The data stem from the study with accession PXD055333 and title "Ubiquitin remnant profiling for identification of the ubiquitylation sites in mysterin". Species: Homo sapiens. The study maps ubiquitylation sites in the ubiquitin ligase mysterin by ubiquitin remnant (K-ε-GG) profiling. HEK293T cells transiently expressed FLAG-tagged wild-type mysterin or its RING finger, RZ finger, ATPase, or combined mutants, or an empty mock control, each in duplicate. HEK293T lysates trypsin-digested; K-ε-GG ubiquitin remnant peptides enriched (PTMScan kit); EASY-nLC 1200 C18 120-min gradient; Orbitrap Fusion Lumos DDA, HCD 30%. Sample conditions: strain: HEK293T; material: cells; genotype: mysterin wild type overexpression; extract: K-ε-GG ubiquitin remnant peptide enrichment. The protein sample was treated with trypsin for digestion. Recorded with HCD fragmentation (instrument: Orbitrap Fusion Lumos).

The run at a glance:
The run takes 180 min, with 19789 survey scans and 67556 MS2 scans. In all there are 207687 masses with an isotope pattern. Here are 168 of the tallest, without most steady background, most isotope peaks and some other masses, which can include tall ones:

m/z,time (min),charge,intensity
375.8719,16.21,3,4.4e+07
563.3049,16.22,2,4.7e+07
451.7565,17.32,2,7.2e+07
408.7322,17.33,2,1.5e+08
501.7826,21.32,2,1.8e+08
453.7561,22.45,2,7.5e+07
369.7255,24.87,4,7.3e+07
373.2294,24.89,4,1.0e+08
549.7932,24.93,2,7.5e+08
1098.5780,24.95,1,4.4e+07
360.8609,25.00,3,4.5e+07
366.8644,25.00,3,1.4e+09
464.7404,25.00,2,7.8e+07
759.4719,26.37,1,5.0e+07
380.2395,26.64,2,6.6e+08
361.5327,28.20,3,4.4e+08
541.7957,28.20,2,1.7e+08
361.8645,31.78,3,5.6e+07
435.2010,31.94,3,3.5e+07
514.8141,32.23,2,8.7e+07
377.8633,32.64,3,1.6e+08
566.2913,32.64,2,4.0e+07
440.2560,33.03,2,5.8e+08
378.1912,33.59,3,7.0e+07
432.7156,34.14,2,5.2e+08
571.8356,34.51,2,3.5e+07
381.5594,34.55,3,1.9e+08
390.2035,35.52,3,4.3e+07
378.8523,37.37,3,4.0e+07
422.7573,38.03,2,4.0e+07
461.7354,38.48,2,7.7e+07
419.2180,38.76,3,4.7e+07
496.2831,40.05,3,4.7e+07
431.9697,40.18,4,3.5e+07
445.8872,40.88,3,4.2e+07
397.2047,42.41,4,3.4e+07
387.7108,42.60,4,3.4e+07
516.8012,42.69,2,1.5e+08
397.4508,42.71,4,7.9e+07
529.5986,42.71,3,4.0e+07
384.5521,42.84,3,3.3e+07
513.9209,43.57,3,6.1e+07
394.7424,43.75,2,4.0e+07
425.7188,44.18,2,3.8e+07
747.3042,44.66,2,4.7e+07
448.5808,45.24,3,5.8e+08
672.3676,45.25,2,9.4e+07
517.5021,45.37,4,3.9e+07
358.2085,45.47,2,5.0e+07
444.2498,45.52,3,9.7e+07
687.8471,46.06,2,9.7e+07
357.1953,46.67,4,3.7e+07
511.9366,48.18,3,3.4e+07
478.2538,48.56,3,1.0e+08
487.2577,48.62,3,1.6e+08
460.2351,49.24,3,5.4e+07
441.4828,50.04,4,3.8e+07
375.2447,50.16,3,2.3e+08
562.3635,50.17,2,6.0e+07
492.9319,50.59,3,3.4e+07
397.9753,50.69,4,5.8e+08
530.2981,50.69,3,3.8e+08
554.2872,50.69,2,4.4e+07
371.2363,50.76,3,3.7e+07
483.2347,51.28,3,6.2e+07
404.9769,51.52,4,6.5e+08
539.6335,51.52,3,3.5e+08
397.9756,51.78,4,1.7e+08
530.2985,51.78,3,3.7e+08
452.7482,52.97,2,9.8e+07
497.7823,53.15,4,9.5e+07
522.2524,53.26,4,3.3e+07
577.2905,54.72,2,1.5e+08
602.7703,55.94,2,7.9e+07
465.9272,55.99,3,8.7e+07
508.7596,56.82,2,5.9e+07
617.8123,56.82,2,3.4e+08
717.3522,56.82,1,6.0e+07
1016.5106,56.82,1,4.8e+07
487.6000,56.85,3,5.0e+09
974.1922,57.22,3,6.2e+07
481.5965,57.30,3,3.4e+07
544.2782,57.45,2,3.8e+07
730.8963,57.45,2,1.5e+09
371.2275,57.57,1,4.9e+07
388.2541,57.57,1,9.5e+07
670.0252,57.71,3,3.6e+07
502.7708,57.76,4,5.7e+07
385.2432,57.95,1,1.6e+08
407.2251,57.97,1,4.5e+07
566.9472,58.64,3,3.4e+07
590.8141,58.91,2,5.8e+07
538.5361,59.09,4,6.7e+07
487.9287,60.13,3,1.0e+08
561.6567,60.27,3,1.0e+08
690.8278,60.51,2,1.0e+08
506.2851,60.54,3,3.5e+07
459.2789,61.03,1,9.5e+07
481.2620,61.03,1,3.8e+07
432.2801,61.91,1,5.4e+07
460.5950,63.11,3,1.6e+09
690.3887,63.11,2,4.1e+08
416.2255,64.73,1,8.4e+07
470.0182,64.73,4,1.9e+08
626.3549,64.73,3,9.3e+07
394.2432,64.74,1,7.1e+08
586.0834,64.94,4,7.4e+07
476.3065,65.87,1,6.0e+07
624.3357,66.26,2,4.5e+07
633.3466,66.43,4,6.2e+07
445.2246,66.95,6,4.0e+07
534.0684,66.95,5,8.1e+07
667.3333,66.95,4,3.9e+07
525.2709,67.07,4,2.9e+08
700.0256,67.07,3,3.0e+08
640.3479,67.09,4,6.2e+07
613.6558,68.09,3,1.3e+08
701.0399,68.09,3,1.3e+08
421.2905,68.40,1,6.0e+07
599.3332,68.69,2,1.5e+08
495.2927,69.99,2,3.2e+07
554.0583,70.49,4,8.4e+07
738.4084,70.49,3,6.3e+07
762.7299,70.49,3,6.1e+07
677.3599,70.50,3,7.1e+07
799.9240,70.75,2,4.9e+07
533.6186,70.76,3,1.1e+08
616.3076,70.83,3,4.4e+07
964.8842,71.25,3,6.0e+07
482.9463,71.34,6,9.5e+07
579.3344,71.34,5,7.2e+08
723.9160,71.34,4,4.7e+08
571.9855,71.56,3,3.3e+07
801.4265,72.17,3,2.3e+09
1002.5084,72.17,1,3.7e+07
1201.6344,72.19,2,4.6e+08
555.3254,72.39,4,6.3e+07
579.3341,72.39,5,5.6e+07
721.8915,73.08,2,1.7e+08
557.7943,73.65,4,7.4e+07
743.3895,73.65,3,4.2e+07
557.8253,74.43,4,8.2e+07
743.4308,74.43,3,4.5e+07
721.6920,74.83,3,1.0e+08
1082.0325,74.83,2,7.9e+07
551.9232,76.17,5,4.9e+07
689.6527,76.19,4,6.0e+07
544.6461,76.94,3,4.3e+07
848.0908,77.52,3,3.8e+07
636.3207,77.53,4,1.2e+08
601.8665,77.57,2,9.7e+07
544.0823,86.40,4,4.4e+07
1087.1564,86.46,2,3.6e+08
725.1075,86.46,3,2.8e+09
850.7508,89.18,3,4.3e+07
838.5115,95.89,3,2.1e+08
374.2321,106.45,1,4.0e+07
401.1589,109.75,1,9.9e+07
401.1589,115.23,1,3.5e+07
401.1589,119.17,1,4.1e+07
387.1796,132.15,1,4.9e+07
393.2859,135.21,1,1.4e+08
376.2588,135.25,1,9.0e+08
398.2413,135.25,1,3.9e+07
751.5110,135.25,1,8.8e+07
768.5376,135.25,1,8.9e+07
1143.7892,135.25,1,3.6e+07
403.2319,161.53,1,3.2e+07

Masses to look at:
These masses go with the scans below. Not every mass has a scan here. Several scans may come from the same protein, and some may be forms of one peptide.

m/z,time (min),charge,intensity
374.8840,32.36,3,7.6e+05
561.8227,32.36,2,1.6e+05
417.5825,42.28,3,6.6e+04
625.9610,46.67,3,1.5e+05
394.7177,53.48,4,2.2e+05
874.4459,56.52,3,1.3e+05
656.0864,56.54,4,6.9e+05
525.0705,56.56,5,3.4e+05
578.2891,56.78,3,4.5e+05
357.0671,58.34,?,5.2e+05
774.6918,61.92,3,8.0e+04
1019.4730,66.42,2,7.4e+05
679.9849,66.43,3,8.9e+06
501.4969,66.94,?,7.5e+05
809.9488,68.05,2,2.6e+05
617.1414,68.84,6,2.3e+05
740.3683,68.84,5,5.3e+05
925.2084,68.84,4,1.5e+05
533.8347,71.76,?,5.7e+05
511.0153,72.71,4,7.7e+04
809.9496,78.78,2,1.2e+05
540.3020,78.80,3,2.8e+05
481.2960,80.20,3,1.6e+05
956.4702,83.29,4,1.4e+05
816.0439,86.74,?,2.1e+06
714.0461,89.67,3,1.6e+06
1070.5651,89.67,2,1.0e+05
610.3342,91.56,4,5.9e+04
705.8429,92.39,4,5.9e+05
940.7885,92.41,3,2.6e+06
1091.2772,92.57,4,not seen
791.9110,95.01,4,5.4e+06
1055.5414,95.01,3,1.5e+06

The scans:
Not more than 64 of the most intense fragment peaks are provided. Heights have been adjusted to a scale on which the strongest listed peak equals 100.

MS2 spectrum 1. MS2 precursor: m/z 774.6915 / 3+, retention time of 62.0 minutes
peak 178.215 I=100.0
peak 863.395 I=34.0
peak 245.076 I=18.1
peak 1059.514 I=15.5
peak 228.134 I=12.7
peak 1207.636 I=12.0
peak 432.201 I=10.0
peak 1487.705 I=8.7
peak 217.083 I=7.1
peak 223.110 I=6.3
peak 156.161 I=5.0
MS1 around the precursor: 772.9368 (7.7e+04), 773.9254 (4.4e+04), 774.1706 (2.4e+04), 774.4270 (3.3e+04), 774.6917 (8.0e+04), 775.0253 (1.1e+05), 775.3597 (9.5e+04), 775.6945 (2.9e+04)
Matched peaks:
863.395: y8
432.201: y8^2
1059.514: y10
245.076: b2
217.083: a2
Top candidate: DEVYSK(+114.04)YYTPVPC(+57.02)ESATAK, about even
Source protein: Signal transducer and activator of transcription 5B (STAT5B, P51692), if the peptide is right

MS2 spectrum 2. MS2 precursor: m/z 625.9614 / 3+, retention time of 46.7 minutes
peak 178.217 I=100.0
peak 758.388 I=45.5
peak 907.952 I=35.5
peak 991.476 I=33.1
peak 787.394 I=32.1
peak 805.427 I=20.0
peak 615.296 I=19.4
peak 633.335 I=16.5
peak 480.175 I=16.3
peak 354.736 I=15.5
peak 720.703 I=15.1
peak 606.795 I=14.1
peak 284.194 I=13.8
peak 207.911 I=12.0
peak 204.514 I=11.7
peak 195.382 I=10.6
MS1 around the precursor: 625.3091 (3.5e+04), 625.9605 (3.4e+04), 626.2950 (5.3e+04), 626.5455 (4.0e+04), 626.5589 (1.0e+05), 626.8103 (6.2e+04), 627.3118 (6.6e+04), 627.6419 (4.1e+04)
Matched peaks:
633.335: y4
805.427: y6
991.476: y8
787.394: y6-H2O
615.296: y10-H2O^2
Top candidate: (-17.03)-QDTTSIQQGETASK(+114.04)ER, about even
Source protein: CMP-sialic acid transporter (SLC35A1, P78382), if the peptide is right

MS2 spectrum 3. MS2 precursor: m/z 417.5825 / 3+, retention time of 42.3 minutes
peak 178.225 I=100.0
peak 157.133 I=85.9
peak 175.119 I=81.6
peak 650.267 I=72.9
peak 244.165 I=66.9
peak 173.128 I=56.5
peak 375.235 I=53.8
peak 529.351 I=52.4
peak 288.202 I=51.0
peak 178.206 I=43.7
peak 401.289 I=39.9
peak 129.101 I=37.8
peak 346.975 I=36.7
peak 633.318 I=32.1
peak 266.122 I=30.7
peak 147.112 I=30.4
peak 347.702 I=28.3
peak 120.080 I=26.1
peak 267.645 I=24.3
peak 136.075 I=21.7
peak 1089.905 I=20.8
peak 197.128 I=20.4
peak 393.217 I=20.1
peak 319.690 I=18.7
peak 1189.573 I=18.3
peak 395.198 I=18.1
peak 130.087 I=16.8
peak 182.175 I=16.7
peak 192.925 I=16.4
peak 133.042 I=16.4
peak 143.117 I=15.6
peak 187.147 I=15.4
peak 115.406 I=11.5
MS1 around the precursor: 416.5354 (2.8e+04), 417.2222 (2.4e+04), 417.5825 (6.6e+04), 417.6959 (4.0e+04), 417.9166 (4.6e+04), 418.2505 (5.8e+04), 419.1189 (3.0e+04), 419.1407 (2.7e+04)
Matched peaks:
175.119: y1
288.202: y2
401.289: y3
529.351: y4
266.122: b2
Top candidate: HQK(+114.04)TLQLLR, almost certain
Source protein: Signal transducer and activator of transcription 5B (STAT5B, P51692) (or a close relative)

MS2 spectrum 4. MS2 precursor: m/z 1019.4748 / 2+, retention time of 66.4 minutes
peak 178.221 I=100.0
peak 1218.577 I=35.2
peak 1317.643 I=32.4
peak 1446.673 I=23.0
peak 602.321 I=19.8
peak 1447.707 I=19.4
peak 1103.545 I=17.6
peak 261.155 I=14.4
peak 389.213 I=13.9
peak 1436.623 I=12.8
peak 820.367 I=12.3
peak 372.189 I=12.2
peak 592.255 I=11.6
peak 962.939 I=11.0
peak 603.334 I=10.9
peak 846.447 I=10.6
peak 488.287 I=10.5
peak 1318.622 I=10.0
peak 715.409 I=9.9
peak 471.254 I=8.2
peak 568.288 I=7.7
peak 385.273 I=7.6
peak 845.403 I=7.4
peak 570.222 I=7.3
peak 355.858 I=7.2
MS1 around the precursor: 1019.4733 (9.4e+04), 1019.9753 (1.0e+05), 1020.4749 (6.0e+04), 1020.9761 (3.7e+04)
Matched peaks:
261.155: y2
389.213: y3
488.287: y4
602.321: y5
715.409: y6
846.447: y7
1103.545: y9
1218.577: y10
1317.643: y11
1446.673: y12
592.255: b4
820.367: b6
1436.623: b11
372.189: y3-NH3
471.254: y4-NH3
Top candidate: MSMK(+114.04)EVDEQMLNVQNK, almost certain
Source protein: Tubulin beta chain (TUBB, P07437) (or a close relative)

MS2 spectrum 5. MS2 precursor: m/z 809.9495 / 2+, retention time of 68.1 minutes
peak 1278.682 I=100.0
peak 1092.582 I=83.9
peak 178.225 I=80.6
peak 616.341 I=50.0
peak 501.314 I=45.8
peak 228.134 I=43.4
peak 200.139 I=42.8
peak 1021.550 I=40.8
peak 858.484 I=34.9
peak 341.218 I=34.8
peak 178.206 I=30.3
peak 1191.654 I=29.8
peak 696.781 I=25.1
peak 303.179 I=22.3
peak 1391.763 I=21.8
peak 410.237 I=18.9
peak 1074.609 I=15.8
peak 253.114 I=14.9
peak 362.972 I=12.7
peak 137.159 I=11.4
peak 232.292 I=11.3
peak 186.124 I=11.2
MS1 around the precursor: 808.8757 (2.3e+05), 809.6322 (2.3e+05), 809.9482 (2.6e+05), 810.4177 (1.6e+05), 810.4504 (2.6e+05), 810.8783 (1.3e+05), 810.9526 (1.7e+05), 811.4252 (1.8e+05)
Matched peaks:
303.179: y2
858.484: y8
1021.550: y9
1092.582: y10
1191.654: y11
1278.682: y12
1391.763: y13
228.134: b2
341.218: b3
410.237: b4-H2O
200.139: a2
Top candidate: NLLSVAYKN(+0.98)VVGGQR, more likely than not / NLLSVAYKNVVGGQ(+0.98)R, less likely
The doubt is over which residue is modified.
Source protein: 14-3-3 protein sigma (SFN, P31947)

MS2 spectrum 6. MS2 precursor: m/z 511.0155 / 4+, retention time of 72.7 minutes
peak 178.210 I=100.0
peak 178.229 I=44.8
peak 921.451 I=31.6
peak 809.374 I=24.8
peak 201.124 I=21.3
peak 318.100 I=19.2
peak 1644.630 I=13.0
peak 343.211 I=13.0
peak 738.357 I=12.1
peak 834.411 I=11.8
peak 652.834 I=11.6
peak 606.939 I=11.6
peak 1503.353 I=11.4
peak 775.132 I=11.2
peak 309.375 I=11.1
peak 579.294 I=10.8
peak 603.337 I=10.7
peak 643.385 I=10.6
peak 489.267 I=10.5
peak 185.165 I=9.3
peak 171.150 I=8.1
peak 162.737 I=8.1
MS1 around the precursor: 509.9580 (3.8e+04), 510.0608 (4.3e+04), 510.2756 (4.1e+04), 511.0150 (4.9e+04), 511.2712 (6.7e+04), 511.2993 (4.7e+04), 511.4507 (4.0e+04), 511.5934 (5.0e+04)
Matched peaks: nothing assigned
Top candidate: no confident match

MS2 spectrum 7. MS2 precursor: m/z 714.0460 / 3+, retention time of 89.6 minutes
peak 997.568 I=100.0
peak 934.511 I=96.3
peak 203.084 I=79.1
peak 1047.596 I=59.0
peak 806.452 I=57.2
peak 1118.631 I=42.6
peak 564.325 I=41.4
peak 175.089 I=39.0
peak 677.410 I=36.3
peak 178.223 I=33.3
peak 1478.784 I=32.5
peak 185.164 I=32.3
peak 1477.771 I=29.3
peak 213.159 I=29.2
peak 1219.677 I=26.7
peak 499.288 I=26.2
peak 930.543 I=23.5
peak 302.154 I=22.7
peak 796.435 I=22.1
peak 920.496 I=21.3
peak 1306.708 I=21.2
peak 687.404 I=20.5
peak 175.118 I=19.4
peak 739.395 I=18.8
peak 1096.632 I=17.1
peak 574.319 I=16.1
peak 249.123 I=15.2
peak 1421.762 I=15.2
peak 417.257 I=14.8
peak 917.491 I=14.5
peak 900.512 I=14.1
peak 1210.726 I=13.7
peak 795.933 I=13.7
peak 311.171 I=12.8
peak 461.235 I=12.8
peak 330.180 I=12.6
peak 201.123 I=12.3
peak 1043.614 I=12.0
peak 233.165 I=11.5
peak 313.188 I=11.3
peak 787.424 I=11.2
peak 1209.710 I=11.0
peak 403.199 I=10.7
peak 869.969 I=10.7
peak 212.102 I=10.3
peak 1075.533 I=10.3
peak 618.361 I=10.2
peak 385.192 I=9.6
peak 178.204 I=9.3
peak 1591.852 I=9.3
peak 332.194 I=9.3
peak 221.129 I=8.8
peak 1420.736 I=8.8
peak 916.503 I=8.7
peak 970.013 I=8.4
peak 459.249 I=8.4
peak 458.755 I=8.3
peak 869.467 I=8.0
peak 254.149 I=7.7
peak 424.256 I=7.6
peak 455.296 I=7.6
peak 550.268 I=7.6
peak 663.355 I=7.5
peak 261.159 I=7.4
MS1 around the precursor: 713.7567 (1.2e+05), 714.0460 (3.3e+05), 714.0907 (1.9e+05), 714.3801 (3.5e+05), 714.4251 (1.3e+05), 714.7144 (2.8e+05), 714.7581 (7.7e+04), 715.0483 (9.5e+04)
Matched peaks:
175.118: y1
417.257: y2
564.325: y3
677.410: y4
806.452: y5
934.511: y6
1047.596: y7
1118.631: y8
1219.677: y9
1306.708: y10
1477.771: y12
739.395: y12^2
795.933: y13^2
869.467: y14^2
203.084: b2
302.154: b3
403.199: b4
550.268: b5
663.355: b6
916.503: y6-H2O
917.491: y6-NH3
458.755: y6-H2O^2
459.249: y6-NH3^2
787.424: y13-NH3^2
385.192: b4-H2O
1075.533: b11-H2O
175.089: a2
201.123: int. VT
221.129: int. TF-CO
233.165: int. FI-CO
249.123: int. TF
261.159: int. FI
313.188: int. AIQ
796.435: y13^2 13C
869.969: y14^2 13C
1478.784: y12 13C
Top candidate: MAVTFIGNSTAIQELFK(+114.04)R, almost certain
Source protein: Tubulin beta chain (TUBB, P07437)

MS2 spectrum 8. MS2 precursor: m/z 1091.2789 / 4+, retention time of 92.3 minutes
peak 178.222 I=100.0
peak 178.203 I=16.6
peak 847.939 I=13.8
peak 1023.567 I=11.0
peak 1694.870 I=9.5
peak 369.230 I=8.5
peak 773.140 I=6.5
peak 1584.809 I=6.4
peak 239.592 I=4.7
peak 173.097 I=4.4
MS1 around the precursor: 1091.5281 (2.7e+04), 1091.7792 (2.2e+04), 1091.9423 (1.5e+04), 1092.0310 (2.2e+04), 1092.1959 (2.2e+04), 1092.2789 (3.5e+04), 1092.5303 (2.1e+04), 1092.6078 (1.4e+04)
Matched peaks: nothing assigned
Top candidate: no confident match

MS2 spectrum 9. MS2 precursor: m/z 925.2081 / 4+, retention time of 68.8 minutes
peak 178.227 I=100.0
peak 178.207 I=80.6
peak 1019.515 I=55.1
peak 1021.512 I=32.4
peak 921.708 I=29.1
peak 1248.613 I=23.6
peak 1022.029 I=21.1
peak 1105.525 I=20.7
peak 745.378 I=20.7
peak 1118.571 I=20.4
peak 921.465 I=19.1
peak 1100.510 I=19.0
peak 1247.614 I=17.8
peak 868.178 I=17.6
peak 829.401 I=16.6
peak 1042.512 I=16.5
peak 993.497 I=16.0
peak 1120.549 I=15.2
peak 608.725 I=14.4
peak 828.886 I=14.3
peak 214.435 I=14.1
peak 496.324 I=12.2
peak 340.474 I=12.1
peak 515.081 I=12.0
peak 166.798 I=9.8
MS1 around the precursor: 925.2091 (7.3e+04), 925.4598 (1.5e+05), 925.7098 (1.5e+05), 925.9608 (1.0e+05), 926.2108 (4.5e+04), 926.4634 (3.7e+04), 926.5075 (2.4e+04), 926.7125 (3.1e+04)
Matched peaks:
496.324: y4
1019.515: y9
1118.571: y10
1247.614: y11
745.378: y12^2
1021.512: y18^2
1100.510: b9
828.886: b14^2
1248.613: y11 13C
Top candidate: VLQHYQESDKGEELGPGNVQK(+114.04)EVSSSFDHVIK, about even
Source protein: Mitochondrial carrier homolog 2 (MTCH2, Q9Y6C9), if the peptide is right

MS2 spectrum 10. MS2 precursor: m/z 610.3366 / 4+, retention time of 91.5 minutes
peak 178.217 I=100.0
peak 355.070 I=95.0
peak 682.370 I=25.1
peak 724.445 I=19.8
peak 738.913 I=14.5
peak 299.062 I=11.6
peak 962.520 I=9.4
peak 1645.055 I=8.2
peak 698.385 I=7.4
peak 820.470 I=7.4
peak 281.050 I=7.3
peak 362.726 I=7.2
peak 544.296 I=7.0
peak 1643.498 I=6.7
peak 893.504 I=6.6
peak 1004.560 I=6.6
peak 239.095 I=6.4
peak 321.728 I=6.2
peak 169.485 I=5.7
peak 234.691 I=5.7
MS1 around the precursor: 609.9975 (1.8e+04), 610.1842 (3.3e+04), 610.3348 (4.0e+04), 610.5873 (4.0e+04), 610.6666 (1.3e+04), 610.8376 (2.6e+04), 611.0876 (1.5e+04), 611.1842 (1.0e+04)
Matched peaks:
820.470: y6
682.370: y12^2
738.913: y13^2
544.296: b4
962.520: b8
Top candidate: GLK(+114.04)MAVTFIGNSTAIQELFKR, about even
Source protein: Tubulin beta chain (TUBB, P07437), if the peptide is right

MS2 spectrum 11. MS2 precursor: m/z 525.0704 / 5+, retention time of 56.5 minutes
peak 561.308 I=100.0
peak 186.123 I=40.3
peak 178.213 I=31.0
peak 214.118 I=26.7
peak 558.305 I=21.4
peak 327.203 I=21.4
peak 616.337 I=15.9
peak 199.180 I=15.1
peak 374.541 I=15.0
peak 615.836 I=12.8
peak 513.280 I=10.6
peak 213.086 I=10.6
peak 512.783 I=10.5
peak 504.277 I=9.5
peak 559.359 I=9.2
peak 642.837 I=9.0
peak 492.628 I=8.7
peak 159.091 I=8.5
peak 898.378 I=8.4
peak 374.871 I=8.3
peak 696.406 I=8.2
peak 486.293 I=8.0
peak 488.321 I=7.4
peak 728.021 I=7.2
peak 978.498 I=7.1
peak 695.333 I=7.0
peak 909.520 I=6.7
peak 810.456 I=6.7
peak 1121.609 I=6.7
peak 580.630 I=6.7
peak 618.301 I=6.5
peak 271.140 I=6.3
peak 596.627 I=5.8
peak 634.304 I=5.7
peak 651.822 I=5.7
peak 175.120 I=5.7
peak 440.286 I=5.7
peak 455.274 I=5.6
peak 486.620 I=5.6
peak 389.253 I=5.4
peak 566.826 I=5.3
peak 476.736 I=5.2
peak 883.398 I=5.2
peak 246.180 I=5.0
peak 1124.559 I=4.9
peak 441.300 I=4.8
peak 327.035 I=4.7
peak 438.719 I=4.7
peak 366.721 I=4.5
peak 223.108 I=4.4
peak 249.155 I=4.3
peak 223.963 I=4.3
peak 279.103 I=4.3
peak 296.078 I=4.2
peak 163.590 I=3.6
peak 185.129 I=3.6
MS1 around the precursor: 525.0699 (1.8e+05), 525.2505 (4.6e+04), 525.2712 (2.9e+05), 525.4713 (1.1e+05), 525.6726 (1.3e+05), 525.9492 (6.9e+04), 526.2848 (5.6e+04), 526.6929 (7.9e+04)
Matched peaks:
246.180: y2
488.321: y3
559.359: y4
696.406: y5
810.456: y6
909.520: y7
455.274: y7^2
512.783: y8^2
1121.609: y9
561.308: y9^2
374.541: y9^3
642.837: y10^2
728.021: y18^3
214.118: b2
327.203: b3
440.286: b4
186.123: a2
213.086: int. PD
159.091: immonium W
513.280: y8^2 13C
Top candidate: NVIIWGNHSSTQYPDVNHAK(+114.04)VK, almost certain
Source protein: Malate dehydrogenase, cytoplasmic (MDH1, P40925)

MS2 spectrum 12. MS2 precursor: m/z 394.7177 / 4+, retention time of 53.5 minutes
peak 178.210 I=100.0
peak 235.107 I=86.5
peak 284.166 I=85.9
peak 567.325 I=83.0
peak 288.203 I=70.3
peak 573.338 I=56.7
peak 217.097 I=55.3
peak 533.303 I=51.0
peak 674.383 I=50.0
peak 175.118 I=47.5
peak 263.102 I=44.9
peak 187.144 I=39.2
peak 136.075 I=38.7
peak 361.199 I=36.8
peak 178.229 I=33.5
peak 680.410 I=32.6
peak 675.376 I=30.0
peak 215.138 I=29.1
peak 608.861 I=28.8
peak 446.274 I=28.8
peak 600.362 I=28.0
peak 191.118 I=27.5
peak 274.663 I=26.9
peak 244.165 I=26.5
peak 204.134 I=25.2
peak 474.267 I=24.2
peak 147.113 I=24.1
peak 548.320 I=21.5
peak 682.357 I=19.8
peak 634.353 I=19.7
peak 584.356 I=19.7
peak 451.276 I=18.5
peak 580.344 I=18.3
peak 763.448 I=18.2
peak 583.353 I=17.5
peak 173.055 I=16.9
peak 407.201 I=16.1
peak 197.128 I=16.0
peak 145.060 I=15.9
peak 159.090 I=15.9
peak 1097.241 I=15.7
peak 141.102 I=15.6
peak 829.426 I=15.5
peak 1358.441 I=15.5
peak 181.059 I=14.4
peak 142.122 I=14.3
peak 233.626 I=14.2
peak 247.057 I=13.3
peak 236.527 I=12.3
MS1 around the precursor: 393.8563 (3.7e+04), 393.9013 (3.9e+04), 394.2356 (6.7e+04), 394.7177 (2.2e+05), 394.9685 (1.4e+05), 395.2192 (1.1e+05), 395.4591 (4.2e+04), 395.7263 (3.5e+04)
Matched peaks:
147.113: y1
204.134: y2
446.274: y3
533.303: y4
634.353: y5
608.861: y10^2
263.102: b2
829.426: b7
235.107: a2
567.325: int. PVRVD
680.410: int. PVRVDI
Top candidate: FDPVRVDITSK(+114.04)GK, almost certain
Source protein: Endoplasmic reticulum membrane protein complex subunit 7 (EMC7, Q9NPA0)

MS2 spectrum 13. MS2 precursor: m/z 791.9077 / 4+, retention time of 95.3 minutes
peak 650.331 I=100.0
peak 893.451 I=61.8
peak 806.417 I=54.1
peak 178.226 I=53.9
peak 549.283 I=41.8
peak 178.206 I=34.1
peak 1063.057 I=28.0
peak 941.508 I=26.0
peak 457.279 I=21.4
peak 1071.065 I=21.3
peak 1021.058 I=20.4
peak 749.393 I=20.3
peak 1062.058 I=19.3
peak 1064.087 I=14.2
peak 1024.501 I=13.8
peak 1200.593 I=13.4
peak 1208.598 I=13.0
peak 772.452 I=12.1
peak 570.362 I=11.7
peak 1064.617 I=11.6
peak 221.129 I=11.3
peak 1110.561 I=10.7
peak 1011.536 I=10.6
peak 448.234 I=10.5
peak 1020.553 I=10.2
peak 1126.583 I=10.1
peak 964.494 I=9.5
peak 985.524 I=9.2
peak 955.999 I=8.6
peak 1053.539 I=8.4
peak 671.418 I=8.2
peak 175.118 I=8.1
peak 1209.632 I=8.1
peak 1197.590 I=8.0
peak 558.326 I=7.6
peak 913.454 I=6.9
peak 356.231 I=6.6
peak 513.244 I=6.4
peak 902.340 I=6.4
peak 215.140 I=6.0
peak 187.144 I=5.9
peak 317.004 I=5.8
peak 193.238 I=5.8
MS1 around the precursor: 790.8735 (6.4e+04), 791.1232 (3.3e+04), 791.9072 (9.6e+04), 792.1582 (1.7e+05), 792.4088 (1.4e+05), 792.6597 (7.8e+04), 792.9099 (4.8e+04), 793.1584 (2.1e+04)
Matched peaks:
175.118: y1
448.234: y3
549.283: y4
650.331: y5
749.393: y6
806.417: y7
893.451: y8
1024.501: y9
215.140: b2
457.279: b3
570.362: b4
671.418: b5
772.452: b6
941.508: b16^2
1020.553: b18^2
1071.065: b19^2
1208.598: b22^2
1011.536: b18-H2O^2
1062.058: b19-H2O^2
187.144: a2
356.231: int. LK(+114.04)
558.326: int. K(+114.04)LTT
1021.058: b18^2 13C
Top candidate: TLK(+114.04)LTTPTYGDLNHLVSATMSGVTTC(+57.02)LR, almost certain
Source protein: Tubulin beta chain (TUBB, P07437) (or a close relative)

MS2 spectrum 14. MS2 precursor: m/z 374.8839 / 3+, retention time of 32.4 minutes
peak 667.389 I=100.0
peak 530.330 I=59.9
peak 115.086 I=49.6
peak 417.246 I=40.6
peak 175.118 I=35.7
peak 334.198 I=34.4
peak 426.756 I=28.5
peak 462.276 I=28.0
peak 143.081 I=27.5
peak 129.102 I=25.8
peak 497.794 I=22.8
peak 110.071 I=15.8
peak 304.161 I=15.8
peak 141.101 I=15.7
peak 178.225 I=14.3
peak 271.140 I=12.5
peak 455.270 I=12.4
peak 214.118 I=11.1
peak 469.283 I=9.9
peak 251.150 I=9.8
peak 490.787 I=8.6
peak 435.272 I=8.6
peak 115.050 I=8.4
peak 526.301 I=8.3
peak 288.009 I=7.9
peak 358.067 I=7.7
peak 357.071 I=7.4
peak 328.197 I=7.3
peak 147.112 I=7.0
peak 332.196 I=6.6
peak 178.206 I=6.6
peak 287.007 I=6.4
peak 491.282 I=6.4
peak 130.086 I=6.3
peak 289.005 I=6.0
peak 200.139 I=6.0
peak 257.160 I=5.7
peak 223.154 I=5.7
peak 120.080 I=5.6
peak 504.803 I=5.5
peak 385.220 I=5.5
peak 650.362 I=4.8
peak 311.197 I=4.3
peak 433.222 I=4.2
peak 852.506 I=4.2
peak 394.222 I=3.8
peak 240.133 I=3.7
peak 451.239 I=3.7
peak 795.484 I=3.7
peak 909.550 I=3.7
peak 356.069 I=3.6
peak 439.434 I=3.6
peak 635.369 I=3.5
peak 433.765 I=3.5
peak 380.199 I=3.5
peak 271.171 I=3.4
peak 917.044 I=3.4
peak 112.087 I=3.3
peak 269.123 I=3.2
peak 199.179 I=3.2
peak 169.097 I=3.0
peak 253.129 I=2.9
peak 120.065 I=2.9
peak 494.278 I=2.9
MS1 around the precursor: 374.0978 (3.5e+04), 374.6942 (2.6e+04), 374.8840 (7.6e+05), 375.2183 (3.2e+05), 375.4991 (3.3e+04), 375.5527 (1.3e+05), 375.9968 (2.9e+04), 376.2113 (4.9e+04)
Matched peaks:
175.118: y1
304.161: y2
417.246: y3
530.330: y4
667.389: y5
334.198: y5^2
455.270: y6^2
490.787: y7^2
526.301: y8^2
143.081: b2
214.118: b3
650.362: y5-NH3
115.086: a2
223.154: int. HL-CO
251.150: int. HL
385.220: int. AAK(+114.04)
451.239: int. AK(+114.04)H
110.071: immonium H
112.087: immonium R-NH3
Top candidate: AAAK(+114.04)HLIER, almost certain
Source protein: Ubiquitin-protein ligase E3A (UBE3A, Q05086)

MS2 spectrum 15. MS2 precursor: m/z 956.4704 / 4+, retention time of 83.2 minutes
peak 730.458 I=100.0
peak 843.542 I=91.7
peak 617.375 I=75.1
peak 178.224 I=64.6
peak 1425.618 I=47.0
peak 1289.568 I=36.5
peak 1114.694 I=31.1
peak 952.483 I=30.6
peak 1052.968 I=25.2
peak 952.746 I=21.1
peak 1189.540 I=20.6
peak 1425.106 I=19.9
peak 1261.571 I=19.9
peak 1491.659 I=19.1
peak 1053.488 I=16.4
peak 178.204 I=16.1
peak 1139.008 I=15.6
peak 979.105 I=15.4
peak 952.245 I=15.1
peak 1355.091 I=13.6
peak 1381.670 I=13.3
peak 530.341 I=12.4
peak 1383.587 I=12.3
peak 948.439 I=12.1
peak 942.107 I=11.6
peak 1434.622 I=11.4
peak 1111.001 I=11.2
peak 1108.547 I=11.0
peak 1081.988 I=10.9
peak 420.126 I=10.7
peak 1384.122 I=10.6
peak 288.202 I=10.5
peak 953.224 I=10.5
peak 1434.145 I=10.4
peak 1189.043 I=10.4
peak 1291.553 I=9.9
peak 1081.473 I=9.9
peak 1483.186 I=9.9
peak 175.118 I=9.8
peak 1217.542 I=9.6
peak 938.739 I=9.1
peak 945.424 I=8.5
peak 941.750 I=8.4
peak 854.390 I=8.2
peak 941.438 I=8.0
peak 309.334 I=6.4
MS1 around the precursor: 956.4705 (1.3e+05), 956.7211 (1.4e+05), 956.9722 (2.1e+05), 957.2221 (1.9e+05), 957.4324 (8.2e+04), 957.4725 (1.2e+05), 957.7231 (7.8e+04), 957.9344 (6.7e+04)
Matched peaks:
175.118: y1
288.202: y2
530.341: y3
617.375: y4
730.458: y5
843.542: y6
1114.694: y9
1052.968: b18^2
1081.473: b19^2
1189.043: b22^2
1217.542: b23^2
1289.568: b25^2
1355.091: b26^2
1383.587: b27^2
1434.145: b28^2
1425.106: b28-H2O^2
1425.618: b28-NH3^2
1189.540: b22^2 13C
Top candidate: KEAESC(+57.02)DC(+57.02)LQGFQLTHSLGGGTGSGMGTLLISK(+114.04)IR, more likely than not / KEAESC(+57.02)DC(+57.02)LQGFQLTHSLGGGTGSGMGTLLLSK(+114.04)IR, less likely
Mass alone cannot separate the I and L versions.
Source protein: Tubulin beta chain (TUBB, P07437) (or a close relative)

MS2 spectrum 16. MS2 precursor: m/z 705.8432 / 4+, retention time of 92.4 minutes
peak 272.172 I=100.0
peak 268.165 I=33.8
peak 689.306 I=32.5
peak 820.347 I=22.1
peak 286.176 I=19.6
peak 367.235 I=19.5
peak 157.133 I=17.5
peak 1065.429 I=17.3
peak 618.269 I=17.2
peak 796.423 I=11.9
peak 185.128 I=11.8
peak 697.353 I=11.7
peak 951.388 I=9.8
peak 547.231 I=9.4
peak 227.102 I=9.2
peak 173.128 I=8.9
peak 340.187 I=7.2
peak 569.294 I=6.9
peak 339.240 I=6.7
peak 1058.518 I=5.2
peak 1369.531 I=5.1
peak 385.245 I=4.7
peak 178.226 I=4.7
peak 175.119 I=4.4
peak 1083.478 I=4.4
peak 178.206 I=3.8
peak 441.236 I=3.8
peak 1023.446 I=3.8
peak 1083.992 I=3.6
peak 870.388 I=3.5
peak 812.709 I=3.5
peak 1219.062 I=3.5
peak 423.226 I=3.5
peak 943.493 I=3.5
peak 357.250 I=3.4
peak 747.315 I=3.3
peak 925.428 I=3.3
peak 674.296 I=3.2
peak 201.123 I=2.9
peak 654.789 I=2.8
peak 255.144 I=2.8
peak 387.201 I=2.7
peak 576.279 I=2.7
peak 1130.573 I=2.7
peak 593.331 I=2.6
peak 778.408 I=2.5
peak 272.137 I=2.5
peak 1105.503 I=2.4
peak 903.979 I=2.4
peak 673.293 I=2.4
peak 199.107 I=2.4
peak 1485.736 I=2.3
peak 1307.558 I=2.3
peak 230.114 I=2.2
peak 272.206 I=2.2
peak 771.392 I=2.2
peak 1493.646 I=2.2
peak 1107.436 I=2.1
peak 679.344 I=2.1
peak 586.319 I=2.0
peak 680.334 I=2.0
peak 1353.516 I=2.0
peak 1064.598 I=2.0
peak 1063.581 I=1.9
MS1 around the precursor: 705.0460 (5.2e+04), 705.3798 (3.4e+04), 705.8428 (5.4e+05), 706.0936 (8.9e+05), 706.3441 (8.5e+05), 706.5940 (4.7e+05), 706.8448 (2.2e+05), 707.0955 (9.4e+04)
Matched peaks:
175.119: y1
272.172: y2
387.201: y3
547.231: y4
618.269: y5
689.306: y6
820.347: y7
951.388: y8
1065.429: y9
1307.558: y10
1493.646: y12
747.315: y12^2
870.388: y14^2
1105.503: y18^2
812.709: y20^3
185.128: b2
286.176: b3
385.245: b4
255.144: y2-NH3
268.165: b3-H2O
367.235: b4-H2O
593.331: b6-H2O
1063.581: b10-H2O
157.133: a2
357.250: a4
173.128: int. TV-CO
199.107: int. PE-CO
201.123: int. TV
227.102: int. PE
230.114: int. TQ
340.187: int. PEL
441.236: int. PELT
569.294: int. PELTQ
576.279: int. FDAK(+114.04)
697.353: int. PELTQQ
Top candidate: ALTVPELTQQVFDAK(+114.04)NMMAAC(+57.02)DPR, almost certain
Source protein: Tubulin beta chain (TUBB, P07437)

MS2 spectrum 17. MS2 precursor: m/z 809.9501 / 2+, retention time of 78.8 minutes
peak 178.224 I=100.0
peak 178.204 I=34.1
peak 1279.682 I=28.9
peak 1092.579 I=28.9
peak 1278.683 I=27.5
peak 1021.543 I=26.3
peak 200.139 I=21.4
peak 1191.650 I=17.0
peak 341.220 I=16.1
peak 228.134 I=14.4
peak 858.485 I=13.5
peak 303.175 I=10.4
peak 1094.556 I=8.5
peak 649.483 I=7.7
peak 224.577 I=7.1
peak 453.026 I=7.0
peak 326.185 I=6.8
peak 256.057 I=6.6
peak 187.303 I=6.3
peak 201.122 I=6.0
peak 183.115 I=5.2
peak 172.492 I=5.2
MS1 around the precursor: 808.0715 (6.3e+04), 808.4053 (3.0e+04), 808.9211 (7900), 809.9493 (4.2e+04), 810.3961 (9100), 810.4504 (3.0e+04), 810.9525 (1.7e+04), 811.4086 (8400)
Matched peaks:
303.175: y2
858.485: y8
1021.543: y9
1092.579: y10
1191.650: y11
1278.683: y12
228.134: b2
341.220: b3
200.139: a2
183.115: int. LS-H2O
201.122: int. LS
1279.682: y12 13C
Top candidate: NLLSVAYKN(+0.98)VVGGQR, highly likely
Source protein: 14-3-3 protein sigma (SFN, P31947)

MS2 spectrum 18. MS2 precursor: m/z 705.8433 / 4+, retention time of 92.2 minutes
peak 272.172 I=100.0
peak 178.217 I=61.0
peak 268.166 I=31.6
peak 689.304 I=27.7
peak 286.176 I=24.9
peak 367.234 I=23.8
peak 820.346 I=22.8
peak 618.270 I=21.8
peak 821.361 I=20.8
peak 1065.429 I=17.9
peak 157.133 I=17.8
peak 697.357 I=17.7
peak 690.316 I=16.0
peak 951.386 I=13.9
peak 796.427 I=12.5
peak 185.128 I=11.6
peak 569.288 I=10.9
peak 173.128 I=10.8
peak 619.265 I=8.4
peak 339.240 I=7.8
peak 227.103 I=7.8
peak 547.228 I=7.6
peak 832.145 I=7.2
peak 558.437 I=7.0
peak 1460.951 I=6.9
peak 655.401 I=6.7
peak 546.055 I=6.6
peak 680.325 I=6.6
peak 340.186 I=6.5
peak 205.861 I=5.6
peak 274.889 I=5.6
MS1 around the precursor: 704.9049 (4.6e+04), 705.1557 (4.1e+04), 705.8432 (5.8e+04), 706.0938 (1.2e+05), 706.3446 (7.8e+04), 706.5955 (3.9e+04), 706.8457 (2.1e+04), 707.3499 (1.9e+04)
The same precursor as scan 16 and at about the same time. The peaks in common include that scan's b3, y2, y4, y5, y6, y7, y8 and y9.
Matched peaks:
272.172: y2
547.228: y4
618.270: y5
689.304: y6
820.346: y7
951.386: y8
1065.429: y9
185.128: b2
286.176: b3
268.166: b3-H2O
367.234: b4-H2O
157.133: a2
227.103: int. PE
340.186: int. PEL
619.265: int. K(+114.04)NMM
697.357: int. PELTQQ
Top candidate: ALTVPELTQQVFDAK(+114.04)NMMAAC(+57.02)DPR, highly likely
Source protein: Tubulin beta chain (TUBB, P07437)

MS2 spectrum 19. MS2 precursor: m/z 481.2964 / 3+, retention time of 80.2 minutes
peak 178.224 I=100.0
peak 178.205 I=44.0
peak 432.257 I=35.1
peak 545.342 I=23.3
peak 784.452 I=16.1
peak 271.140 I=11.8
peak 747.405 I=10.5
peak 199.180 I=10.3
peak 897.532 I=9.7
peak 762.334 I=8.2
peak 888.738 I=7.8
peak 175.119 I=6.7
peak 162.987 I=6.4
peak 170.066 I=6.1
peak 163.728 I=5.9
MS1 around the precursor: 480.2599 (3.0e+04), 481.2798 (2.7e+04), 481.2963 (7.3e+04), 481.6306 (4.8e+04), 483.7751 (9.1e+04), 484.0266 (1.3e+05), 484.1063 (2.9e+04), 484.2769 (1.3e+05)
Matched peaks:
175.119: y1
432.257: y4
545.342: y5
784.452: b6
897.532: b7
Top candidate: VK(+114.04)LVTELLSGIR, highly likely
Source protein: ATP-binding cassette sub-family C member 10 (ABCC10, Q5T3U5)

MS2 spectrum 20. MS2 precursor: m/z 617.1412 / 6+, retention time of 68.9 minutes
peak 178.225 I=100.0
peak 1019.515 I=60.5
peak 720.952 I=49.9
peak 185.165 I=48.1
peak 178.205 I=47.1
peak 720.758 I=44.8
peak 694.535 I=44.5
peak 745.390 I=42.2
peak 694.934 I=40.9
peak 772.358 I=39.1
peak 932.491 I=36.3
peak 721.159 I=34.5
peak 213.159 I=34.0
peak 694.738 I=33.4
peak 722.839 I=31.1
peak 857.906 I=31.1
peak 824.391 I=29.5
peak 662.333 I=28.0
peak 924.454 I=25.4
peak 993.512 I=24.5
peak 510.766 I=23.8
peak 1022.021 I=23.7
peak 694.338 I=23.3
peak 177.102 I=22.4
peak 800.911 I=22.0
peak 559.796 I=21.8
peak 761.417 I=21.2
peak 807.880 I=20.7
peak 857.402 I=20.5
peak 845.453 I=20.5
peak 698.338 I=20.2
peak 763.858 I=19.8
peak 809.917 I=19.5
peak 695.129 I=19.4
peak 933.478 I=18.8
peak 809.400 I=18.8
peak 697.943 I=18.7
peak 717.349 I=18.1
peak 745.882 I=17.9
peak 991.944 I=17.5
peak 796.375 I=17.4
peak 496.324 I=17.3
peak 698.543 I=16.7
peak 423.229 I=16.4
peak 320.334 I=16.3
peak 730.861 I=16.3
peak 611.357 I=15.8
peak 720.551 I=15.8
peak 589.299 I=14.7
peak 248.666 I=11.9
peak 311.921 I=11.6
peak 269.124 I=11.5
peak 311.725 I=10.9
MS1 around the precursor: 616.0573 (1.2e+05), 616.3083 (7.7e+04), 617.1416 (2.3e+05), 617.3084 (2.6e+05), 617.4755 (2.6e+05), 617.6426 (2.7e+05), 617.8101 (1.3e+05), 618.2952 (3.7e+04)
Matched peaks:
496.324: y4
248.666: y4^2
611.357: y5
845.453: y7
423.229: y7^2
932.491: y8
1019.515: y9
559.796: y10^2
745.390: y12^2
662.333: y17^3
213.159: b2
772.358: b13^2
857.402: b15^2
694.338: b19^3
800.911: y13-NH3^2
185.165: a2
269.124: int. PGN
857.906: b15^2 13C
Top candidate: VLQHYQESDKGEELGPGNVQK(+114.04)EVSSSFDHVIK, highly likely
Source protein: Mitochondrial carrier homolog 2 (MTCH2, Q9Y6C9)

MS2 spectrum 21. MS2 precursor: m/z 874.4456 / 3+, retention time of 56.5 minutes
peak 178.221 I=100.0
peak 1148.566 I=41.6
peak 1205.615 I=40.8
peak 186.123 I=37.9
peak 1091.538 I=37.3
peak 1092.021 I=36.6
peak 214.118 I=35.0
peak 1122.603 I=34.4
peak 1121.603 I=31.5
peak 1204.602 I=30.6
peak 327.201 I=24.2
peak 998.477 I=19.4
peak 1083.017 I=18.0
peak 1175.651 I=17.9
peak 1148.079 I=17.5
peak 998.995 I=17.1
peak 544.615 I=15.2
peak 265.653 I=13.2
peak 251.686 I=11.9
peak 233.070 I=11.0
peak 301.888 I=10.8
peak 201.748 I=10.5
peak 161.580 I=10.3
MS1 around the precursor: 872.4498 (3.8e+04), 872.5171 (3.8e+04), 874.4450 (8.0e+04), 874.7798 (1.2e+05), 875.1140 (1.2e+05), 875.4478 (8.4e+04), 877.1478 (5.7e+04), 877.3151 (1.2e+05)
The same neutral mass as scan 11, at another charge and at about the same time. Shared peaks include that scan's b2, b3 and y9.
Matched peaks:
1121.603: y9
998.477: y17^2
1204.602: y20^2
214.118: b2
327.201: b3
1083.017: y18-NH3^2
186.123: a2
1122.603: y9 13C
Top candidate: NVIIWGNHSSTQYPDVNHAK(+114.04)VK, about even / NVIIWGNHSSTQYPDVNHAKVK(+114.04), less likely
The doubt is over which residue is modified.
Source protein: Malate dehydrogenase, cytoplasmic (MDH1, P40925), if the peptide is right

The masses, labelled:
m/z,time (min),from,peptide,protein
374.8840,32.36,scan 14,AAAK(+114.04)HLIER,UBE3A
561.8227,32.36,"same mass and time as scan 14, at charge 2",AAAK(+114.04)HLIER,UBE3A
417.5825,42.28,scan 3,HQK(+114.04)TLQLLR,STAT5B (or a close relative)
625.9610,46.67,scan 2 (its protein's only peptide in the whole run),(-17.03)-QDTTSIQQGETASK(+114.04)ER (uncertain),"SLC35A1, if the peptide is right (rests on one peptide)"
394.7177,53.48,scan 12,FDPVRVDITSK(+114.04)GK,EMC7
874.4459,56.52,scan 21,NVIIWGNHSSTQYPDVNHAK(+114.04)VK (uncertain),"MDH1, if the peptide is right"
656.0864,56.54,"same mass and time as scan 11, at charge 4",NVIIWGNHSSTQYPDVNHAK(+114.04)VK,MDH1
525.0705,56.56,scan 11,NVIIWGNHSSTQYPDVNHAK(+114.04)VK,MDH1
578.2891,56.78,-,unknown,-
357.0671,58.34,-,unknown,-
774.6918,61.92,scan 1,DEVYSK(+114.04)YYTPVPC(+57.02)ESATAK (uncertain),"STAT5B, if the peptide is right"
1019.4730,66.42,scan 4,MSMK(+114.04)EVDEQMLNVQNK,TUBB (or a close relative)
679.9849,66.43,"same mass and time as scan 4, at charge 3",MSMK(+114.04)EVDEQMLNVQNK,TUBB (or a close relative)
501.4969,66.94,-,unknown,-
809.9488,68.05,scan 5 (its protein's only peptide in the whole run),NLLSVAYKN(+0.98)VVGGQR (site uncertain),SFN (rests on one peptide)
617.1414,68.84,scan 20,VLQHYQESDKGEELGPGNVQK(+114.04)EVSSSFDHVIK,MTCH2
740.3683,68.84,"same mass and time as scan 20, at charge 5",VLQHYQESDKGEELGPGNVQK(+114.04)EVSSSFDHVIK,MTCH2
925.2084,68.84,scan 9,VLQHYQESDKGEELGPGNVQK(+114.04)EVSSSFDHVIK (uncertain),"MTCH2, if the peptide is right"
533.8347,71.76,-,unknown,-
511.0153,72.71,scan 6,unknown,-
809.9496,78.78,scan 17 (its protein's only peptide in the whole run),NLLSVAYKN(+0.98)VVGGQR,SFN (rests on one peptide)
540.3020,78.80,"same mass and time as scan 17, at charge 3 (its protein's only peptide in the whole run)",NLLSVAYKN(+0.98)VVGGQR,SFN (rests on one peptide)
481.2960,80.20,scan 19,VK(+114.04)LVTELLSGIR,ABCC10
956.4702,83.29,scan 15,KEAESC(+57.02)DC(+57.02)LQGFQLTHSLGGGTGSGMGTLLISK(+114.04)IR (I or L uncertain),TUBB (or a close relative)
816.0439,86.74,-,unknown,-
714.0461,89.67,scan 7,MAVTFIGNSTAIQELFK(+114.04)R,TUBB
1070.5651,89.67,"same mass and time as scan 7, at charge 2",MAVTFIGNSTAIQELFK(+114.04)R,TUBB
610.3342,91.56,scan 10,GLK(+114.04)MAVTFIGNSTAIQELFKR (uncertain),"TUBB, if the peptide is right"
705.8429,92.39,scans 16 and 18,ALTVPELTQQVFDAK(+114.04)NMMAAC(+57.02)DPR,TUBB
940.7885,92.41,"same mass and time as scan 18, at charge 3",ALTVPELTQQVFDAK(+114.04)NMMAAC(+57.02)DPR,TUBB
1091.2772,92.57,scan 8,unknown,-
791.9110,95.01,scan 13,TLK(+114.04)LTTPTYGDLNHLVSATMSGVTTC(+57.02)LR,TUBB (or a close relative)
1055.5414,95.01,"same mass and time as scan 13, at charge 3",TLK(+114.04)LTTPTYGDLNHLVSATMSGVTTC(+57.02)LR,TUBB (or a close relative)

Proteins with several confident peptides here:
- Scans 4, 7, 13, 15, 16 and 18: 5 peptides of Tubulin beta chain (TUBB, P07437). These scans cover residues 122-156, 214-241, 283-306, 321-336 and 363-380 of its 444 residues. 3 of the peptides could also come from a close relative. Scan 10 may belong here too.